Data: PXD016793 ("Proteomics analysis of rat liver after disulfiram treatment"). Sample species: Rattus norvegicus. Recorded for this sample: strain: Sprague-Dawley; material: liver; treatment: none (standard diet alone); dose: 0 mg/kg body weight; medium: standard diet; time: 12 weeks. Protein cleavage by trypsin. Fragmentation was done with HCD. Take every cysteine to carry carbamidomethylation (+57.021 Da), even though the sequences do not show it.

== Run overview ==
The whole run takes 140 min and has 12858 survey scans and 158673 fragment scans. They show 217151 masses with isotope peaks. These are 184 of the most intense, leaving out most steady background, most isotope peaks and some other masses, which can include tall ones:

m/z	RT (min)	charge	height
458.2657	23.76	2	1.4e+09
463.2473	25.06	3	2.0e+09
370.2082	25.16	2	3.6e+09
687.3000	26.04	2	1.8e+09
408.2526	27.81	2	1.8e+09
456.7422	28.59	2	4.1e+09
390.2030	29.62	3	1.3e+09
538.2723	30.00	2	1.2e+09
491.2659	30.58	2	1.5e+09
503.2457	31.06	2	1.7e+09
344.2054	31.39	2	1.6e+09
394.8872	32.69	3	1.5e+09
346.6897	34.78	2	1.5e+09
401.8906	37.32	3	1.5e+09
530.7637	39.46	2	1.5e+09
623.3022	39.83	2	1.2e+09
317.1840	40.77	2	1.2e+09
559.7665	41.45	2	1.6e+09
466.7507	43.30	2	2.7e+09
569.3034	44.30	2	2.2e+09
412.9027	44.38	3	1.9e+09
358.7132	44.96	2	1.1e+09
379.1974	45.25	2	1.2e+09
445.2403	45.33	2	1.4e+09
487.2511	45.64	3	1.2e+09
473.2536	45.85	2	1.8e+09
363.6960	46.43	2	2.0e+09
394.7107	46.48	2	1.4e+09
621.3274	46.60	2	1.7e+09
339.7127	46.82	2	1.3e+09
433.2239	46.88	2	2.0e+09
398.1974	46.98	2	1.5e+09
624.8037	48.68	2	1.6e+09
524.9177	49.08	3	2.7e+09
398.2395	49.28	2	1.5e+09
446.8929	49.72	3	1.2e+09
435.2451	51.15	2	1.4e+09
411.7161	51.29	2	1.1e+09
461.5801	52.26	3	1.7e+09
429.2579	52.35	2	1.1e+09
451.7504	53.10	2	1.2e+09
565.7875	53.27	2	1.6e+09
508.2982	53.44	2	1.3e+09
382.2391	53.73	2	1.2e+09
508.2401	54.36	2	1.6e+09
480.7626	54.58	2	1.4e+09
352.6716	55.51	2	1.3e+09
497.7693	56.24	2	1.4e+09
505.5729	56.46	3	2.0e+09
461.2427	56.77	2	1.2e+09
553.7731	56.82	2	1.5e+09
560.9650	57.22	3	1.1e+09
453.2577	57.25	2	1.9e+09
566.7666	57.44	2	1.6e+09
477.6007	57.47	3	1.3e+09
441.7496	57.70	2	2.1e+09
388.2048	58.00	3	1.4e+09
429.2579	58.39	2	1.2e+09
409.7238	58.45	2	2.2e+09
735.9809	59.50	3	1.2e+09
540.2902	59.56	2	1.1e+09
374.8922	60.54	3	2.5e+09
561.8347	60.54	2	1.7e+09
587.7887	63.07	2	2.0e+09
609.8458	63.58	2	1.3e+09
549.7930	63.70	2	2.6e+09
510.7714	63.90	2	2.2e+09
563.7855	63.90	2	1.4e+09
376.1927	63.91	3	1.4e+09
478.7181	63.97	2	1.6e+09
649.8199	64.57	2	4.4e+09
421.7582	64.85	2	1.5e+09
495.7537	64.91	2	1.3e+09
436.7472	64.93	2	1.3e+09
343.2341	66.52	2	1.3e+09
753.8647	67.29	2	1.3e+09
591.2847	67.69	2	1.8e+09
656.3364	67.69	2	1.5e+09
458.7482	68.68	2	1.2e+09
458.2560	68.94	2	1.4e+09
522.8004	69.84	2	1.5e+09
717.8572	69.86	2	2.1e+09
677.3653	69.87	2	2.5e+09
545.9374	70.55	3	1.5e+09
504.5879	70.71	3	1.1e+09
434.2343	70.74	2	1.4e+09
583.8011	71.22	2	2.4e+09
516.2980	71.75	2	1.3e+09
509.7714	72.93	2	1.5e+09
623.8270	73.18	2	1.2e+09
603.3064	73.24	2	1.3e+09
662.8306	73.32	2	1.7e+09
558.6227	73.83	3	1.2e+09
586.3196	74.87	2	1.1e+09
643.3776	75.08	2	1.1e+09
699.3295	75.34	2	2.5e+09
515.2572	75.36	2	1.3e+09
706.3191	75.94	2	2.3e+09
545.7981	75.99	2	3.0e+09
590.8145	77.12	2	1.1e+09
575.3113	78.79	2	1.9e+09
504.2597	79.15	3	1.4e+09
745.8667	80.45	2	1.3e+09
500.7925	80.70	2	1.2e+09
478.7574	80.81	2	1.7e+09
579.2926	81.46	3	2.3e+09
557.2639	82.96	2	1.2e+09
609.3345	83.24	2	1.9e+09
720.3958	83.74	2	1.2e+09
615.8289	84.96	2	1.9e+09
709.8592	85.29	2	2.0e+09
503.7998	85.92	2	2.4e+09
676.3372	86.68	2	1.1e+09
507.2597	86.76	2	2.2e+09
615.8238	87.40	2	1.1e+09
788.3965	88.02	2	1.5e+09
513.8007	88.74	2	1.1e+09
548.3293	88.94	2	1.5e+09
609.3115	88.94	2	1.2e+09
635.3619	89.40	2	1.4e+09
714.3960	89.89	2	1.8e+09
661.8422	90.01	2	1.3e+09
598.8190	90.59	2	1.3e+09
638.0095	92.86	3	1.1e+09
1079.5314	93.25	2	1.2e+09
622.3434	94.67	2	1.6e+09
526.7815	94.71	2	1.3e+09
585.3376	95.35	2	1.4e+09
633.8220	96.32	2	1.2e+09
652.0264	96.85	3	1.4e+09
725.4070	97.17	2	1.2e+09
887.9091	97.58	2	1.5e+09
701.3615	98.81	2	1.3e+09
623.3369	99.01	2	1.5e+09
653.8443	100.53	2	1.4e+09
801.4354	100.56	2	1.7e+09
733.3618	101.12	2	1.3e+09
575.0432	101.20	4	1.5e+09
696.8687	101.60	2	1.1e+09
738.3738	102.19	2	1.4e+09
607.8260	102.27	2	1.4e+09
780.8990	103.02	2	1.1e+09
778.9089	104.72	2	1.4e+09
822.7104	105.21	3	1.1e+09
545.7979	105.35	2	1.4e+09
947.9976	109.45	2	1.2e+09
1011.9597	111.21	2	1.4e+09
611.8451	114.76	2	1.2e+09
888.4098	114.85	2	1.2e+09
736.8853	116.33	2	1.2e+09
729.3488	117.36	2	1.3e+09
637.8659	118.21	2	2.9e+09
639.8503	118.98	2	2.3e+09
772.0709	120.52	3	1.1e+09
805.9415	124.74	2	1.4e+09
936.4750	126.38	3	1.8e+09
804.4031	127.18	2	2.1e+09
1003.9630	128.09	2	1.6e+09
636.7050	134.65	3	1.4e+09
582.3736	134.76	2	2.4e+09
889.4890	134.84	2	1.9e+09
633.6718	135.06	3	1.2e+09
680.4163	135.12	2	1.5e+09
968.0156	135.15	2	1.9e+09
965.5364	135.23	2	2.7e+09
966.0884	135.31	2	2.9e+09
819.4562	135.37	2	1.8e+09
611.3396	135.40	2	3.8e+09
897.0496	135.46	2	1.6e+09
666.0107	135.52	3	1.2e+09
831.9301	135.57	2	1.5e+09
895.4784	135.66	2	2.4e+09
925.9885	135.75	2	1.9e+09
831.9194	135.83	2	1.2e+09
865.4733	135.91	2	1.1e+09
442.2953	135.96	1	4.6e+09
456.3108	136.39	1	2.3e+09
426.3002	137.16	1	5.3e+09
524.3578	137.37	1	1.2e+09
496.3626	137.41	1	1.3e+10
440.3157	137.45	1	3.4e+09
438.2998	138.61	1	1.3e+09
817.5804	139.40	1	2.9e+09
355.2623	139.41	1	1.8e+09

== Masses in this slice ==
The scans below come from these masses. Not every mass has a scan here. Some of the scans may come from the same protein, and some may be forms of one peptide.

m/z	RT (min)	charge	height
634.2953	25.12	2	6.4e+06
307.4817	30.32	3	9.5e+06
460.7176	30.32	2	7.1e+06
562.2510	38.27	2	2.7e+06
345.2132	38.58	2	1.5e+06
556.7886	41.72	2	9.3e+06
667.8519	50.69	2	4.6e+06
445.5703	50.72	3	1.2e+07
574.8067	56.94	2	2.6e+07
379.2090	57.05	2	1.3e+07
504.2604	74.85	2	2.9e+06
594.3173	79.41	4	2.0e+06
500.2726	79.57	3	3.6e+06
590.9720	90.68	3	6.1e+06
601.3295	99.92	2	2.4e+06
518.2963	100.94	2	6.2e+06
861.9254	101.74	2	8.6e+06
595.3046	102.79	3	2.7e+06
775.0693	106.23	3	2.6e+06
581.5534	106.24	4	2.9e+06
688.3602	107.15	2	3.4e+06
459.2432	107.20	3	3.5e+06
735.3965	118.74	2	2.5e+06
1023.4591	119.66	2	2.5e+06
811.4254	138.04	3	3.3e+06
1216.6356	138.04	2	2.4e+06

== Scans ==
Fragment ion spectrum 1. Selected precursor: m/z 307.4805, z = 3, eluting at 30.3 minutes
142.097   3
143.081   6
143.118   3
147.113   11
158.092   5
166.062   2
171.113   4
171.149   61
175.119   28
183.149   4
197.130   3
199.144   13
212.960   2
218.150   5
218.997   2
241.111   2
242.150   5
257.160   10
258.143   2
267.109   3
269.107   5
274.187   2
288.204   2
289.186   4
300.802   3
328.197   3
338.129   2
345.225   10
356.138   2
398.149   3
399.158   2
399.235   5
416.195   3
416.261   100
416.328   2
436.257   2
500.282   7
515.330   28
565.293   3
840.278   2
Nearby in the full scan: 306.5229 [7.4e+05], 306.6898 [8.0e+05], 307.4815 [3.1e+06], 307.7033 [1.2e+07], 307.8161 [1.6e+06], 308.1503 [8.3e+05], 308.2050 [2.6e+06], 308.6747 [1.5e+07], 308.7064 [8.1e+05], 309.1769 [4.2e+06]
Fragment annotation: 147.113 (y1+); 218.150 (y2+); 289.186 (y3+); 436.257 (y4+); 565.293 (y5+); 356.138 (b3+); 338.129 (b3-H2O+)
Top candidate: SMHEFAAK 0.90
Protein: Phospholipid hydroperoxide glutathione peroxidase (Gpx4, P36970)

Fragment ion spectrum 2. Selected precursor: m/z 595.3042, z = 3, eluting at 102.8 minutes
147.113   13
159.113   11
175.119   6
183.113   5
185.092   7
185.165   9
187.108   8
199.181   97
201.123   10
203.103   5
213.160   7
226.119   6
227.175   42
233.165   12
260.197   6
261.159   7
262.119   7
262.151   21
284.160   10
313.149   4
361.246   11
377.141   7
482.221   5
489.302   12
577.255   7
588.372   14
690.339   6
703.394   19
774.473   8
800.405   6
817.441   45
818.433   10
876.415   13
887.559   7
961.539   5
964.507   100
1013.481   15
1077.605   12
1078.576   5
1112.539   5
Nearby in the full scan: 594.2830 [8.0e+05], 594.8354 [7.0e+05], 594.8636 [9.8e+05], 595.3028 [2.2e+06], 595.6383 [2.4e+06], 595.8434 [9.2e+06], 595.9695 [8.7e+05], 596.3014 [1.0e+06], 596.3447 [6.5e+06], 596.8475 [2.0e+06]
Fragment annotation: 175.119 (y1+); 262.151 (y2+); 577.255 (y5+); 690.339 (y6+); 876.415 (y7+); 1013.481 (y8+); 1112.539 (y9+); 187.108 (b2+); 226.119 (b3-H2O+); 313.149 (b4-H2O+); 159.113 (a2+)
Top candidate: VSGSVLEVHWIAEDSR 0.99
Protein: L antigen family member 3 (Lage3, A6KRQ5)
Likely also present: LLFNDVQTLK, charge 2, m/z 595.84; its peaks: 147.113 (y1+); 227.175 (b2+); 260.197 (y2+); 361.246 (y3+); 489.302 (y4+); 588.372 (y5+); 703.394 (y6+); 817.441 (y7+); 964.507 (y8+)

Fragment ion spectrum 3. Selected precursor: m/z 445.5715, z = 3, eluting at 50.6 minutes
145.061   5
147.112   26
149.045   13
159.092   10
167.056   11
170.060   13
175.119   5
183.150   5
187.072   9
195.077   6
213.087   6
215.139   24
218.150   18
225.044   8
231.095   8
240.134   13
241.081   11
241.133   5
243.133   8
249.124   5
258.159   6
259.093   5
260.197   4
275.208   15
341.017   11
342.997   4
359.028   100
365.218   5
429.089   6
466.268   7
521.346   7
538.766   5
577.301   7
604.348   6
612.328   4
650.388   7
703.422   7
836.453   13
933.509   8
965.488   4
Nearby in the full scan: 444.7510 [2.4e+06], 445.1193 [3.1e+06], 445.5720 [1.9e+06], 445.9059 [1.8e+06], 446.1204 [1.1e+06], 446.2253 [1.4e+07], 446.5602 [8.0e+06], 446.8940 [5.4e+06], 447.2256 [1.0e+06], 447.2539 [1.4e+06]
Fragment annotation: 147.112 (y1+); 218.150 (y2+); 365.218 (y3+); 466.268 (y4+); 836.453 (y7+); 933.509 (y8+); 145.061 (b2+); 612.328 (b6+); 577.301 (y5-NH3+)
Top candidate: GSEKPLEQTFAK 0.99
Protein: Phosphatidylinositol-3-phosphatase SAC1 (Sacm1l, Q9ES21)

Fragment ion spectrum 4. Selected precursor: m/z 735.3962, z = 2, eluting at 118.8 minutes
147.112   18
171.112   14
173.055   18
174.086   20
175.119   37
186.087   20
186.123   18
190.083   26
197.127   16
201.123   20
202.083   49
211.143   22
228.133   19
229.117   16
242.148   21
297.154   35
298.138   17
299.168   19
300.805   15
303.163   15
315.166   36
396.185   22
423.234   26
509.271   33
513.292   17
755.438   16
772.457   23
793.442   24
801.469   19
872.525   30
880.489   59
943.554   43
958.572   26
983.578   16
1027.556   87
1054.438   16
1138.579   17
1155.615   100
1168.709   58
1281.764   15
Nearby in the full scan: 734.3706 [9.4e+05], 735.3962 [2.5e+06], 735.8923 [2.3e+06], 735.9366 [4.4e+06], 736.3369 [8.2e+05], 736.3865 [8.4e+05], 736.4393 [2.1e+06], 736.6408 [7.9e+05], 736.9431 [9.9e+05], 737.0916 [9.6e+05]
Fragment annotation: 175.119 (y1+); 423.234 (y3+); 880.489 (y8+); 1027.556 (y9+); 1155.615 (y10+); 202.083 (b2+); 315.166 (b3+); 1138.579 (y10-NH3+); 297.154 (b3-H2O+); 298.138 (b3-NH3+); 174.086 (a2+); 201.123 (internal SI); 242.148 (internal IQ)
Top candidate: NSIQFSSALVFTR 0.90
Protein: Glycosylated lysosomal membrane protein (Glmp, Q68FV6)

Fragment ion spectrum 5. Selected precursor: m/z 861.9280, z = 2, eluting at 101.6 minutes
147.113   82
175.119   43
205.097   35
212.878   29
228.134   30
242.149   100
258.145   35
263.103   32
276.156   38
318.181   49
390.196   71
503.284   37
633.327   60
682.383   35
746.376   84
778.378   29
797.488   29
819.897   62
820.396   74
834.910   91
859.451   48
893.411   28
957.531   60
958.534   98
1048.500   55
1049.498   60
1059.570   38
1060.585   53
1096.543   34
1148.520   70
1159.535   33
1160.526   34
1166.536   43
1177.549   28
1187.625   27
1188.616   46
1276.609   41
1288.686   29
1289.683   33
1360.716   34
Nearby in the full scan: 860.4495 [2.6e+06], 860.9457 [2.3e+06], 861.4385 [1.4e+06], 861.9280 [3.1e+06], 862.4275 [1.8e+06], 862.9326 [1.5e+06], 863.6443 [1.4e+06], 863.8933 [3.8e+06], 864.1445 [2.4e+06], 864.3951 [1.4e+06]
Fragment annotation: 147.113 (y1+); 633.327 (y5+); 1048.500 (y10+); 1177.549 (y11+); 1276.609 (y12+); 205.097 (b2+); 318.181 (b3+); 1159.535 (y11-H2O+); 1049.498 (y10+ M+1)
Top candidate: GFLQVQ(+0.98)GVDGSPEM(+15.99)LK picked at isotope +1 0.60
Protein: RCG21708, isoform CRA_a (Mettl27, A6J0G7), if the peptide is right

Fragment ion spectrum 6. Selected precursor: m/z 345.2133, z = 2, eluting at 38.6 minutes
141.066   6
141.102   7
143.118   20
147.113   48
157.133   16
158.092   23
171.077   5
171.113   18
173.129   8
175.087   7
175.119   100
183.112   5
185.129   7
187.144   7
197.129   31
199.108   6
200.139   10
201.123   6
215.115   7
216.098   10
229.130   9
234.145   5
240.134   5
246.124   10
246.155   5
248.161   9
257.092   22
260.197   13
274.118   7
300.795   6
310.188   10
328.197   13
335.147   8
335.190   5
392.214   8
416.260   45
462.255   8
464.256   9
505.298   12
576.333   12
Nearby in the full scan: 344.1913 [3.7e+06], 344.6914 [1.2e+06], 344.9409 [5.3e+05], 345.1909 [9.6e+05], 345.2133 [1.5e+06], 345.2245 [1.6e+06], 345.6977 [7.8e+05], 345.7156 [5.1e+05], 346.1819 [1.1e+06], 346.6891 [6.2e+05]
Fragment annotation: 147.113 (y1+); 248.161 (y2+); 335.190 (y3+); 392.214 (y4+); 505.298 (y5+); 576.333 (y6+); 185.129 (b2+); 157.133 (a2+)
Top candidate: LAIGSTK 0.90
Protein: RCG49104 (rCG_49104, A6IFD4)

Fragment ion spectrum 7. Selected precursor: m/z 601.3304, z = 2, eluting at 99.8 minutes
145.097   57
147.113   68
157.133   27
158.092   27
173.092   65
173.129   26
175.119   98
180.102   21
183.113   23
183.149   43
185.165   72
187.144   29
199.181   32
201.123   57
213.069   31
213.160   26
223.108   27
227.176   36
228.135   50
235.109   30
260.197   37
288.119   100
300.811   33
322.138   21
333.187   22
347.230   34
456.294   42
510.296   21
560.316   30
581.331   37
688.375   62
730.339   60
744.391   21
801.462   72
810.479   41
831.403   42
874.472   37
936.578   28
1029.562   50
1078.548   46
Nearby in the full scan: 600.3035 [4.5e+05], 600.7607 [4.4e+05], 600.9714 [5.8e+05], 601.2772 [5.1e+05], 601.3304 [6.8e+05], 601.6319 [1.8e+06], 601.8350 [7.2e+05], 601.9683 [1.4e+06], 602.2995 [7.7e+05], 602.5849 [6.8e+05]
Fragment annotation: 175.119 (y1+); 333.187 (y3+); 560.316 (y5+); 688.375 (y6+); 801.462 (y7+); 1029.562 (y9+); 173.092 (b2+); 288.119 (b3+); 158.092 (y1-NH3+); 145.097 (a2+)
Top candidate: TADILQNLTGR 0.99
Protein: P-type phospholipid transporter (Abca1, A0A8I5ZLK5)

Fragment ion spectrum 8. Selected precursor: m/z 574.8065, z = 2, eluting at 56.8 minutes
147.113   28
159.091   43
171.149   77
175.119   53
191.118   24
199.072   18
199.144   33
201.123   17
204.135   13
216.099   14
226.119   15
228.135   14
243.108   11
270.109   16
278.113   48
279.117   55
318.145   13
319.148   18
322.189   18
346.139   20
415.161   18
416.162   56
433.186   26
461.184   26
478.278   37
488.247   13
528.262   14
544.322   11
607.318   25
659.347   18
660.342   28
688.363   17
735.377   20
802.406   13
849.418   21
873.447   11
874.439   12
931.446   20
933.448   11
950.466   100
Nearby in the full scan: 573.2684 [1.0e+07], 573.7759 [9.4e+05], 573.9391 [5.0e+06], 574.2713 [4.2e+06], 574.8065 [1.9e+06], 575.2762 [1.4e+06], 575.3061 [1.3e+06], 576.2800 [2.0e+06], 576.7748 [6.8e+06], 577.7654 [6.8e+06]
Fragment annotation: 175.119 (y1+); 322.189 (y2+); 478.278 (y4+); 607.318 (y5+); 735.377 (y6+); 849.418 (y7+); 950.466 (y8+); 199.144 (b2+); 933.448 (y8-NH3+); 171.149 (a2+)
Top candidate: VVTNQEGVFR 0.99
Protein: Phosphatidylinositol-3-phosphatase SAC1 (Sacm1l, Q9ES21)

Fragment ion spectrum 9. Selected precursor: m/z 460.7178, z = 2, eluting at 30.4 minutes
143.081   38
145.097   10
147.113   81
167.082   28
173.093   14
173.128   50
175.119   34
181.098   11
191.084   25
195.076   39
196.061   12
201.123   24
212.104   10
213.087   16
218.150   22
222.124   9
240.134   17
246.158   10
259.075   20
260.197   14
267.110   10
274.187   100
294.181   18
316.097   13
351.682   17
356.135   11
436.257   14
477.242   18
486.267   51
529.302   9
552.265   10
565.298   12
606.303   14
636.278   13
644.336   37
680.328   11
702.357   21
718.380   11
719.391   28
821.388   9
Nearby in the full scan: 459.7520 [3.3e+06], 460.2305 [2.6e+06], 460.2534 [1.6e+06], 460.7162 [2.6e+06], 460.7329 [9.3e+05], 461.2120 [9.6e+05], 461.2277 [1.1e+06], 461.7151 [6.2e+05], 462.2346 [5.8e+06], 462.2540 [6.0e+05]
The same neutral mass as scan 1, at another charge and at about the same time. Shared peaks include that scan's b3+, y1+, y2+, y4+ and y5+.
Fragment annotation: 147.113 (y1+); 218.150 (y2+); 436.257 (y4+); 565.298 (y5+); 702.357 (y6+); 351.682 (y6++); 356.135 (b3+); 201.123 (y2-NH3+); 191.084 (a2+)
Top candidate: SMHEFAAK 0.99
Protein: Phospholipid hydroperoxide glutathione peroxidase (Gpx4, P36970)

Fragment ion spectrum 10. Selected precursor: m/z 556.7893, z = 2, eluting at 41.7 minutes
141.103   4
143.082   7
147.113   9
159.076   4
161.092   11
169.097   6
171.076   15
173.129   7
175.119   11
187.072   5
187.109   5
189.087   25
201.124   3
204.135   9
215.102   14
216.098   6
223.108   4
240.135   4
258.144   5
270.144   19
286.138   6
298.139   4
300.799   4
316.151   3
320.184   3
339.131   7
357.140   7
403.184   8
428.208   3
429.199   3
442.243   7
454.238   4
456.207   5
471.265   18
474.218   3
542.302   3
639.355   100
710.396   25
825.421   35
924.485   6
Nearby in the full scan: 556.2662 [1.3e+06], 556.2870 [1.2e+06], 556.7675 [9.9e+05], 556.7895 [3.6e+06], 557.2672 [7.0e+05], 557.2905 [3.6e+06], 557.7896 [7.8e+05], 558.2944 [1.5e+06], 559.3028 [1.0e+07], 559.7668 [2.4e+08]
Fragment annotation: 175.119 (y1+); 471.265 (y5+); 542.302 (y6+); 639.355 (y7+); 320.184 (y7++); 710.396 (y8+); 825.421 (y9+); 924.485 (y10+); 189.087 (b2+); 403.184 (b4+); 474.218 (b5+); 454.238 (y5-NH3+); 171.076 (b2-H2O+); 270.144 (b3-H2O+); 456.207 (b5-H2O+); 161.092 (a2+); 141.103 (internal AP-CO); 143.082 (internal AA); 159.076 (internal DA-CO); 169.097 (internal AP); 173.129 (internal TV-CO); 187.072 (internal DA); 187.109 (internal VD-CO); 201.124 (internal TV); 215.102 (internal VD); 240.135 (internal APA); 286.138 (internal VDA); 298.139 (internal TVD-H2O); 316.151 (internal TVD)
Top candidate: STVDAPAPAAGR 0.99
Protein: T-complex protein 1 subunit eta (Cct7, A0A8I6AR12)

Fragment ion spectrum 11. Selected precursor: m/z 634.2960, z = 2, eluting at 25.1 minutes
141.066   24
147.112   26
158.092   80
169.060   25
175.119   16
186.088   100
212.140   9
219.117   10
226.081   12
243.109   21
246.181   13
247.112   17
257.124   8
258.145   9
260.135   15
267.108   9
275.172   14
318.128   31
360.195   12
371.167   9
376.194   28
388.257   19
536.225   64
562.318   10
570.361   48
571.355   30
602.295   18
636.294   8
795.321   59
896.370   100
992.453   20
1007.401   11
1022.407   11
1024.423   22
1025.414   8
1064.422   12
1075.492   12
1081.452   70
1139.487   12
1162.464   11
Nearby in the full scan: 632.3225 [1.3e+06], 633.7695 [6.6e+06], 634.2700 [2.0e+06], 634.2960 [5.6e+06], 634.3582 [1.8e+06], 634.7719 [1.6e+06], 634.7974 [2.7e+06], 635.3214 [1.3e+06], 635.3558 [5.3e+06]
Fragment annotation: 147.112 (y1+); 246.181 (y2+); 562.318 (y6+); 992.453 (y10+); 1139.487 (y11+); 1022.407 (b10+); 1075.492 (y11-CH4SO+); 212.140 (b2-CH4SO+); 602.295 (p-CH4SO++)
Top candidate: KM(+15.99)DEADASSAVK 0.90
Protein: TAR DNA-binding protein 43 (Tardbp, A0A8I6GLU8)

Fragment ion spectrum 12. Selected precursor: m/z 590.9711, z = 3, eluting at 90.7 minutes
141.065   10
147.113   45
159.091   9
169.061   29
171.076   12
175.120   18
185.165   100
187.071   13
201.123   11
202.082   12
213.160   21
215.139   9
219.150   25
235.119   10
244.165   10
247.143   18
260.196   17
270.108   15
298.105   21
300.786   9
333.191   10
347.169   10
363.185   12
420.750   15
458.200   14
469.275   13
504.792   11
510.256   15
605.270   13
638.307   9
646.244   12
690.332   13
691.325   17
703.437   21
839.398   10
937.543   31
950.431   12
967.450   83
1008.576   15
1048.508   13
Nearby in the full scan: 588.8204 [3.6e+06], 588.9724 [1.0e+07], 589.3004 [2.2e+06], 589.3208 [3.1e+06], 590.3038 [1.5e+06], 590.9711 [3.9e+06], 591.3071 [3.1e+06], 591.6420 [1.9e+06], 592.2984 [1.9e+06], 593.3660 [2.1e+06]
Fragment annotation: 147.113 (y1+); 260.196 (y2+); 703.437 (y7+); 420.750 (y8++); 937.543 (y9+); 469.275 (y9++); 1008.576 (y10+); 504.792 (y10++); 187.071 (b2+); 169.061 (b2-H2O+); 298.105 (b3-H2O+); 646.244 (b6-H2O+)
Top candidate: EGESNFVAPHGVSSIIK 0.90
Protein: Renalase (Rnls, Q5U2W9)

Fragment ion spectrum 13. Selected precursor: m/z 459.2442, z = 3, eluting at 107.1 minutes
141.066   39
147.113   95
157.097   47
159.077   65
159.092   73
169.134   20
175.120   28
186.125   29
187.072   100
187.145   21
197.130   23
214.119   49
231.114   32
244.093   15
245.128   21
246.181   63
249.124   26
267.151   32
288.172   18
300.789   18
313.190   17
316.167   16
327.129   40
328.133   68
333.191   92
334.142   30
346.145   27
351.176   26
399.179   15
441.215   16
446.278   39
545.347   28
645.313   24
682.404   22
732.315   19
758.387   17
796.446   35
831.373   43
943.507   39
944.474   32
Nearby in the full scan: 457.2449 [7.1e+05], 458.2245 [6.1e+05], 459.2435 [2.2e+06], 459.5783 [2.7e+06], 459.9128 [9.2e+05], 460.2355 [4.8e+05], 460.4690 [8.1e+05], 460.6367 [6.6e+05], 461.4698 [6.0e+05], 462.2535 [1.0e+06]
Fragment annotation: 147.113 (y1+); 333.191 (y2+); 446.278 (y3+); 545.347 (y4+); 682.404 (y5+); 796.446 (y6+); 943.507 (y7+); 157.097 (b2+); 831.373 (b7+); 316.167 (y2-NH3+); 334.142 (internal GEF); 351.176 (internal NHV); 399.179 (internal FNH); 159.092 (imm. W)
Top candidate: VGEFFNHVIWK 0.99
Protein: Phosphatidylinositol-3-phosphatase SAC1 (Sacm1l, Q9ES21)

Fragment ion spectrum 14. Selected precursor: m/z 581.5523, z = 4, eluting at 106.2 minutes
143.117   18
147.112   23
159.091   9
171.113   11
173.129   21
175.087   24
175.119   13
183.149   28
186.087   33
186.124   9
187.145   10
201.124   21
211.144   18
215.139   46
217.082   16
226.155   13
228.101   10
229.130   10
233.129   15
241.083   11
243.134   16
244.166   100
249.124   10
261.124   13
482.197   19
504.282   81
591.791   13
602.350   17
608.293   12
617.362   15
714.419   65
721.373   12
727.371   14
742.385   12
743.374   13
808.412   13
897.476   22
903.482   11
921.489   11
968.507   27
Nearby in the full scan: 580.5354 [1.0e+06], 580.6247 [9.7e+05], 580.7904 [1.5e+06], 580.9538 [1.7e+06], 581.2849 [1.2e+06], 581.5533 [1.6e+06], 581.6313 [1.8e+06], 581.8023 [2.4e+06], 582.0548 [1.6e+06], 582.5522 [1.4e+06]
Fragment annotation: 147.112 (y1+); 244.166 (y2+); 504.282 (y4+); 617.362 (y5+); 714.419 (y6+); 171.113 (b2+); 608.293 (b5+); 721.373 (b6+); 808.412 (b7+); 921.489 (b8+); 591.791 (b10++); 226.155 (y2-H2O+); 903.482 (b8-H2O+); 143.117 (a2+); 173.129 (internal LS-CO); 183.149 (internal PL-CO); 186.087 (internal GQ); 187.145 (internal TL-CO); 201.124 (internal LS); 211.144 (internal PL); 215.139 (internal TL); 233.129 (internal PY-CO); 261.124 (internal PY)
Top candidate: GLYHHLSLCTLGQEPLPYPK 0.99
Protein: RCG21708, isoform CRA_a (Mettl27, A6J0G7)

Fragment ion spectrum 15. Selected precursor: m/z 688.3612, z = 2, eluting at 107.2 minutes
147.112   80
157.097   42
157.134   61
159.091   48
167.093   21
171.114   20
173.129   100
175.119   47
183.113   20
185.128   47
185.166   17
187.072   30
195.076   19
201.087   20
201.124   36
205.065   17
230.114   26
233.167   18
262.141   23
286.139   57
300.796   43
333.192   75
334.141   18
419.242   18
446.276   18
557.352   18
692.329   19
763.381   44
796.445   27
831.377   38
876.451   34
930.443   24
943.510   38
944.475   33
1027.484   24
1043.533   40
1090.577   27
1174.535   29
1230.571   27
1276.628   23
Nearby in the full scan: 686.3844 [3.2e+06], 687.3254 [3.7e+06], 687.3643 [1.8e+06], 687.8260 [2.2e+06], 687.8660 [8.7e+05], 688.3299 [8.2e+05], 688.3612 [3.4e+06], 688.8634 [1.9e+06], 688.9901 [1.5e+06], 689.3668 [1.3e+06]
Same neutral mass as scan 13, in a different charge state and at about the same time. The peaks in common include that scan's b2+, b7+, y1+, y2+, y3+, y6+ and y7+.
Fragment annotation: 147.112 (y1+); 333.192 (y2+); 446.276 (y3+); 796.445 (y6+); 943.510 (y7+); 1090.577 (y8+); 1276.628 (y10+); 157.097 (b2+); 286.139 (b3+); 831.377 (b7+); 930.443 (b8+); 1043.533 (b9+); 334.141 (internal GEF); 159.091 (imm. W)
Top candidate: VGEFFNHVIWK 0.99
Protein: Phosphatidylinositol-3-phosphatase SAC1 (Sacm1l, Q9ES21)

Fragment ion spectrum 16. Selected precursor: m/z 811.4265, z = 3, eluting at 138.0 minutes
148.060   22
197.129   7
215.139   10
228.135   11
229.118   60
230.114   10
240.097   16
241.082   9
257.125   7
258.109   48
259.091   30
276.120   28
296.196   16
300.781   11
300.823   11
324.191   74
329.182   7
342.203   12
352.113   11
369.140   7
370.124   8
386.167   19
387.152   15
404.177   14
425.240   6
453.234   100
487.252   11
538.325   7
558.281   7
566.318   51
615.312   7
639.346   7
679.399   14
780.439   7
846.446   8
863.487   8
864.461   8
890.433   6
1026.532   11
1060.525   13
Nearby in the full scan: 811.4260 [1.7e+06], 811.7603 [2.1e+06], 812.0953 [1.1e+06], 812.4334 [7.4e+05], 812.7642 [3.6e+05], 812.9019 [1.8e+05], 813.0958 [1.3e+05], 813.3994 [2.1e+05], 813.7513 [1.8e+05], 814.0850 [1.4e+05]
Fragment annotation: 148.060 (y1+); 276.120 (y2+); 404.177 (y3+); 1060.525 (y10+); 324.191 (b3+); 453.234 (b4+); 566.318 (b5+); 679.399 (b6+); 258.109 (y2-H2O+); 259.091 (y2-NH3+); 386.167 (y3-H2O+); 387.152 (y3-NH3+); 863.487 (b8-H2O+); 197.129 (a2+); 296.196 (a3+); 425.240 (a4+); 538.325 (a5+); 215.139 (internal LT); 228.135 (internal QV); 229.118 (internal VE); 230.114 (internal TQ); 257.125 (internal QQ); 329.182 (internal TQV); 342.203 (internal IVE)
Top candidate: (-17.03)-QIVEILTTYASAVGIGTTQVQQE 0.90
Protein: MICOS complex subunit MIC60 (Immt, A0A140TAG5)

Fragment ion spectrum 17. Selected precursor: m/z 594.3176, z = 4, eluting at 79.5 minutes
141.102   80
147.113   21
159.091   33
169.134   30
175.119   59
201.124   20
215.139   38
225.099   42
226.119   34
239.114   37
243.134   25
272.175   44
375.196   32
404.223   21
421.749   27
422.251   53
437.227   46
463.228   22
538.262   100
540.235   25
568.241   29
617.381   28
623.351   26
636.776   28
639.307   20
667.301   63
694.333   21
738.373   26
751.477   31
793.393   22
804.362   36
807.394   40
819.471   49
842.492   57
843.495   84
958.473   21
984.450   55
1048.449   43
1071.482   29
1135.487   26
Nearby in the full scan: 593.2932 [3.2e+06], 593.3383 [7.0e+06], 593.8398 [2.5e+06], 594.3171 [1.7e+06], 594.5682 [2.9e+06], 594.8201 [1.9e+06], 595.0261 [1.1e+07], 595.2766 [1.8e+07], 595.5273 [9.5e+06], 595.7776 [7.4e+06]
Fragment annotation: 147.113 (y1+); 623.351 (y5+); 819.471 (y7+); 540.235 (b5+); 639.307 (b6+); 738.373 (b7+); 807.394 (b8-H2O+); 201.124 (a2+)
Top candidate: DISHSVVSPAAVSPAHPVPEHIK 0.90
Protein: Methionine aminopeptidase (Metap1d, G3V670)
Likely also present: LWHTSSVFFHSPM(+15.99)HEYAER, charge 4, m/z 595.03; its peaks: 175.119 (y1+); 375.196 (y3+); 437.227 (b3+); 538.262 (y4+); 667.301 (y5+); 804.362 (y6+); 958.473 (b8+); 1048.449 (y8+); 1135.487 (y9+)

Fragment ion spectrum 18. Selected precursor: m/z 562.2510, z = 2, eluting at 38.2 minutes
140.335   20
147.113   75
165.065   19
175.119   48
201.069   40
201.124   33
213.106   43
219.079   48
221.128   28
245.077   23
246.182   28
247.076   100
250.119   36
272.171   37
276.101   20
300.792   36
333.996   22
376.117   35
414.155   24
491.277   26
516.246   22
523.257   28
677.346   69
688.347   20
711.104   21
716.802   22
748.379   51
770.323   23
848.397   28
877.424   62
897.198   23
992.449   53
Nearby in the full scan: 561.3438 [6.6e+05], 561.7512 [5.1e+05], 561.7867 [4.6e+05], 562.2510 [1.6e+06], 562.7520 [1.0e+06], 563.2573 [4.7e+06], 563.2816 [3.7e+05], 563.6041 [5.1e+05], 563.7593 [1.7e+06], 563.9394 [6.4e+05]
Against scan 11, the neutral mass is about 144.09 Da lighter. Recurring here: that scan's y1+, y2+ and y10+.
Fragment annotation: 147.113 (y1+); 246.182 (y2+); 491.277 (y5+); 677.346 (y7+); 748.379 (y8+); 877.424 (y9+); 992.449 (y10+); 247.076 (b2+); 376.117 (b3+); 219.079 (a2+); 245.077 (internal DE)
Top candidate: MDEADASSAVK 0.99
Protein: TAR DNA-binding protein 43 (Tardbp, A0A8I6GLU8)

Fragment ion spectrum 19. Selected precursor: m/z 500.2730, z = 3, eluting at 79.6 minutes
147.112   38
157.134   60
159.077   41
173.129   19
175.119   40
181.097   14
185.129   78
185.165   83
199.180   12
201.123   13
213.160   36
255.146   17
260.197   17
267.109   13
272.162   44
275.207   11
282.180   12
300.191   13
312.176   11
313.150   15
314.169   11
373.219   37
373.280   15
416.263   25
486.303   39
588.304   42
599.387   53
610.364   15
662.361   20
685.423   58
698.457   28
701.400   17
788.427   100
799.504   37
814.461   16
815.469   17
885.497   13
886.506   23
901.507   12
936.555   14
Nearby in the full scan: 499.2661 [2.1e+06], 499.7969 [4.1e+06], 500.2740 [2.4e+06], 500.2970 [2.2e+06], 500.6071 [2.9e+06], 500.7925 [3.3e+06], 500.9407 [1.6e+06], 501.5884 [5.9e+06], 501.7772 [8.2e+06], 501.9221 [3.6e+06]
Fragment annotation: 175.119 (y1+); 373.219 (y3+); 486.303 (y4+); 599.387 (y5+); 698.457 (y6+); 799.504 (y7+); 936.555 (y8+); 159.077 (b2+); 255.146 (y2-NH3+); 662.361 (y11-NH3++)
Top candidate: SAQFEHTVLITPR 0.99
Protein: Methionine aminopeptidase (Metap1d, G3V670)

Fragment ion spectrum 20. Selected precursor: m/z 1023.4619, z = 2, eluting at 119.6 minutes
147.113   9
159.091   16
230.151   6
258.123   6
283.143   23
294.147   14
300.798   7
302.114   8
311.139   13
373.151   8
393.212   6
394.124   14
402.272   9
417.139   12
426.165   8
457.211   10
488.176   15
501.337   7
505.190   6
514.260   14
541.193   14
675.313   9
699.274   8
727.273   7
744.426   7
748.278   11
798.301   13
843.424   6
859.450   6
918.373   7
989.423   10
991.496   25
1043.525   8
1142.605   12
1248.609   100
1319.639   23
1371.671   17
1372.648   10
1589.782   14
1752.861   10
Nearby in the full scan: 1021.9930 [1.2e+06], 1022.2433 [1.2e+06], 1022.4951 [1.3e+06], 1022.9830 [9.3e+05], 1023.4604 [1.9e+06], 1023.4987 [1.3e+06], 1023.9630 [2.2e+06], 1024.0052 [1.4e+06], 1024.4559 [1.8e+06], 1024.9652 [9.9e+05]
Fragment annotation: 147.113 (y1+); 402.272 (y4+); 501.337 (y5+); 744.426 (y7+); 859.450 (y8+); 1248.609 (y11+); 1319.639 (y12+); 311.139 (b2+); 426.165 (b3+); 541.193 (b4+); 727.273 (b5+); 798.301 (b6+); 283.143 (a2+); 699.274 (a5+); 258.123 (internal WA); 302.114 (internal DW); 373.151 (internal DWA); 394.124 (internal YDD); 417.139 (internal DDW); 488.176 (internal DDWA); 505.190 (internal PEYD); 748.278 (internal PEYDQD); 159.091 (imm. W)
Top candidate: FYDDWAPEYDQDVAALK 0.99
Protein: RCG21708, isoform CRA_a (Mettl27, A6J0G7)
Likely also present: RLEDLSESIVNDFAYM(+15.99)K, charge 2, m/z 1023.50; its peaks: 294.147 (y2+); 457.211 (y3+); 514.260 (b4+); 675.313 (y5+); 843.424 (b7+); 1142.605 (b10+); 1371.671 (b12+); 1589.782 (b14+)

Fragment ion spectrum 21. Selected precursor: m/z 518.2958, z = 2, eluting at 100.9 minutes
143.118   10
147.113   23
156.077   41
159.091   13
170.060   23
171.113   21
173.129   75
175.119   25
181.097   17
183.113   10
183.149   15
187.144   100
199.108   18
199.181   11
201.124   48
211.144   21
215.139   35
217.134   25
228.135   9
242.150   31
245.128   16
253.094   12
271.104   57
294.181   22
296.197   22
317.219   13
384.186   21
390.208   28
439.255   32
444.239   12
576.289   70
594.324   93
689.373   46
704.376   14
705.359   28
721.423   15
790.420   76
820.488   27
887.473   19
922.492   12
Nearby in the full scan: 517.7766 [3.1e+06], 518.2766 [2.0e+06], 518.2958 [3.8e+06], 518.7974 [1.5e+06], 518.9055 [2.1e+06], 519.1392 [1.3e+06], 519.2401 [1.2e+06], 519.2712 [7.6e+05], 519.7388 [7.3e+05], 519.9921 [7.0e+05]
Fragment annotation: 156.077 (y1+); 271.104 (y2+); 384.186 (y3+); 594.324 (y5+); 922.492 (y8+); 201.124 (b2+); 253.094 (y2-H2O+); 704.376 (y6-H2O+); 705.359 (y6-NH3+); 183.113 (b2-H2O+); 296.197 (b3-H2O+); 173.129 (a2+); 439.255 (internal PLID)
Top candidate: LSIQPLIDH 0.99
Protein: RCG21708, isoform CRA_a (Mettl27, A6J0G7)

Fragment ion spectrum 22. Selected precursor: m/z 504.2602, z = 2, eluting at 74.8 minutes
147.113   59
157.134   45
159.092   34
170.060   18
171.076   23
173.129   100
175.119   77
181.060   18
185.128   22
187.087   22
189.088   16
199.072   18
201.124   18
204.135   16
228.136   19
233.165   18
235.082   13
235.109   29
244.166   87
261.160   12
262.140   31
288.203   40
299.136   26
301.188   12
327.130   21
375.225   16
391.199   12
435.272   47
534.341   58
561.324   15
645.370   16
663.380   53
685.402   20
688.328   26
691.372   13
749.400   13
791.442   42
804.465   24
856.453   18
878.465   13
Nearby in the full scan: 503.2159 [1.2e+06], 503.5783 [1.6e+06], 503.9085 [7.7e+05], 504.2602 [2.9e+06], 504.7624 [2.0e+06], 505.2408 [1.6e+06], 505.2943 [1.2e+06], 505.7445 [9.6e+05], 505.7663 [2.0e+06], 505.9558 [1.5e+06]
Fragment annotation: 175.119 (y1+); 288.203 (y2+); 435.272 (y3+); 534.341 (y4+); 663.380 (y5+); 791.442 (y7+); 645.370 (y5-H2O+); 199.072 (b2-H2O+); 327.130 (b4-H2O+); 189.088 (a2+)
Top candidate: ESGAEVFLR 0.99
Protein: Renalase (Rnls, Q5U2W9)

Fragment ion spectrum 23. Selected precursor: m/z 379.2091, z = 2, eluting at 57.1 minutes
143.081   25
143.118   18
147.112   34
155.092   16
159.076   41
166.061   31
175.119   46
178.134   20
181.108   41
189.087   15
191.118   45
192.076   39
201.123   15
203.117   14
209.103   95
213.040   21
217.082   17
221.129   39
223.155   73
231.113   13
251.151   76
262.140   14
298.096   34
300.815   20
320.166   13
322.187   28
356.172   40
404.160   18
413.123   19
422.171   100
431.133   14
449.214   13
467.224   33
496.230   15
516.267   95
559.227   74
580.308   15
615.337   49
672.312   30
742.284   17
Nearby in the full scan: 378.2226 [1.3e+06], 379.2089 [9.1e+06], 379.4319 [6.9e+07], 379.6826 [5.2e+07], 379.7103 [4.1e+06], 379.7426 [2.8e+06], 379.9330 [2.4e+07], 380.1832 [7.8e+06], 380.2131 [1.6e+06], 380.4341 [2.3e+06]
Fragment annotation: none
Top candidate: unidentified

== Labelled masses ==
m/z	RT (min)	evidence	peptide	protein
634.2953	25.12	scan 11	KM(+15.99)DEADASSAVK	Tardbp
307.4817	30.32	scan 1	SMHEFAAK	Gpx4
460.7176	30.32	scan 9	SMHEFAAK	Gpx4
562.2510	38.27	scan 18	MDEADASSAVK	Tardbp
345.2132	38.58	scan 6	LAIGSTK	RCG49104 (A6IFD4)
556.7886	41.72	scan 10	STVDAPAPAAGR	Cct7
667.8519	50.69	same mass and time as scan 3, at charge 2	GSEKPLEQTFAK	Sacm1l
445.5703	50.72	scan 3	GSEKPLEQTFAK	Sacm1l
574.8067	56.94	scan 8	VVTNQEGVFR	Sacm1l
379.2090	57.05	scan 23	not assigned	-
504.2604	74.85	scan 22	ESGAEVFLR	Rnls
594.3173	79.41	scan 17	DISHSVVSPAAVSPAHPVPEHIK	Metap1d
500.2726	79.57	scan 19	SAQFEHTVLITPR	Metap1d
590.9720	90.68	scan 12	EGESNFVAPHGVSSIIK	Rnls
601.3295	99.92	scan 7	TADILQNLTGR	Abca1
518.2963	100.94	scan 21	LSIQPLIDH	Mettl27
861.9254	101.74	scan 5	GFLQVQ(+0.98)GVDGSPEM(+15.99)LK picked at isotope +1 (uncertain)	Mettl27, if the peptide is right
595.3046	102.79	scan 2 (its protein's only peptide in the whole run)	VSGSVLEVHWIAEDSR	Lage3 (rests on one peptide)
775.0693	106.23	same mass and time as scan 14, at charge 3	GLYHHLSLCTLGQEPLPYPK	Mettl27
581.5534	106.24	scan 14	GLYHHLSLCTLGQEPLPYPK	Mettl27
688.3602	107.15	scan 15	VGEFFNHVIWK	Sacm1l
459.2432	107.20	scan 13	VGEFFNHVIWK	Sacm1l
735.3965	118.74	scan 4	NSIQFSSALVFTR	Glmp
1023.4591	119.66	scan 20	FYDDWAPEYDQDVAALK	Mettl27
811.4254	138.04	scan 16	(-17.03)-QIVEILTTYASAVGIGTTQVQQE	Immt
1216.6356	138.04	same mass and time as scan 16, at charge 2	(-17.03)-QIVEILTTYASAVGIGTTQVQQE	Immt

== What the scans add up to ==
- Scans 3, 8, 13 and 15: 3 peptides of Phosphatidylinositol-3-phosphatase SAC1 (Sacm1l, Q9ES21). These scans cover residues 81-91, 312-323 and 377-386 of its 587 residues.
- Scans 11 and 18: 2 peptides of TAR DNA-binding protein 43 (Tardbp, A0A8I6GLU8). These scans cover residues 84-95 of its 414 residues.
- Scans 12 and 22: 2 peptides of Renalase (Rnls, Q5U2W9). These scans cover residues 100-116 and 121-129 of its 315 residues.
- Scans 14, 20 and 21: 3 peptides of RCG21708, isoform CRA_a (Mettl27, A6J0G7). These scans cover residues 31-47, 110-129 and 245-253 of its 253 residues. Scan 5 may belong here too.
- Scans 17 and 19: 2 peptides of Methionine aminopeptidase (Metap1d, G3V670). These scans cover residues 46-68 and 310-322 of its 334 residues.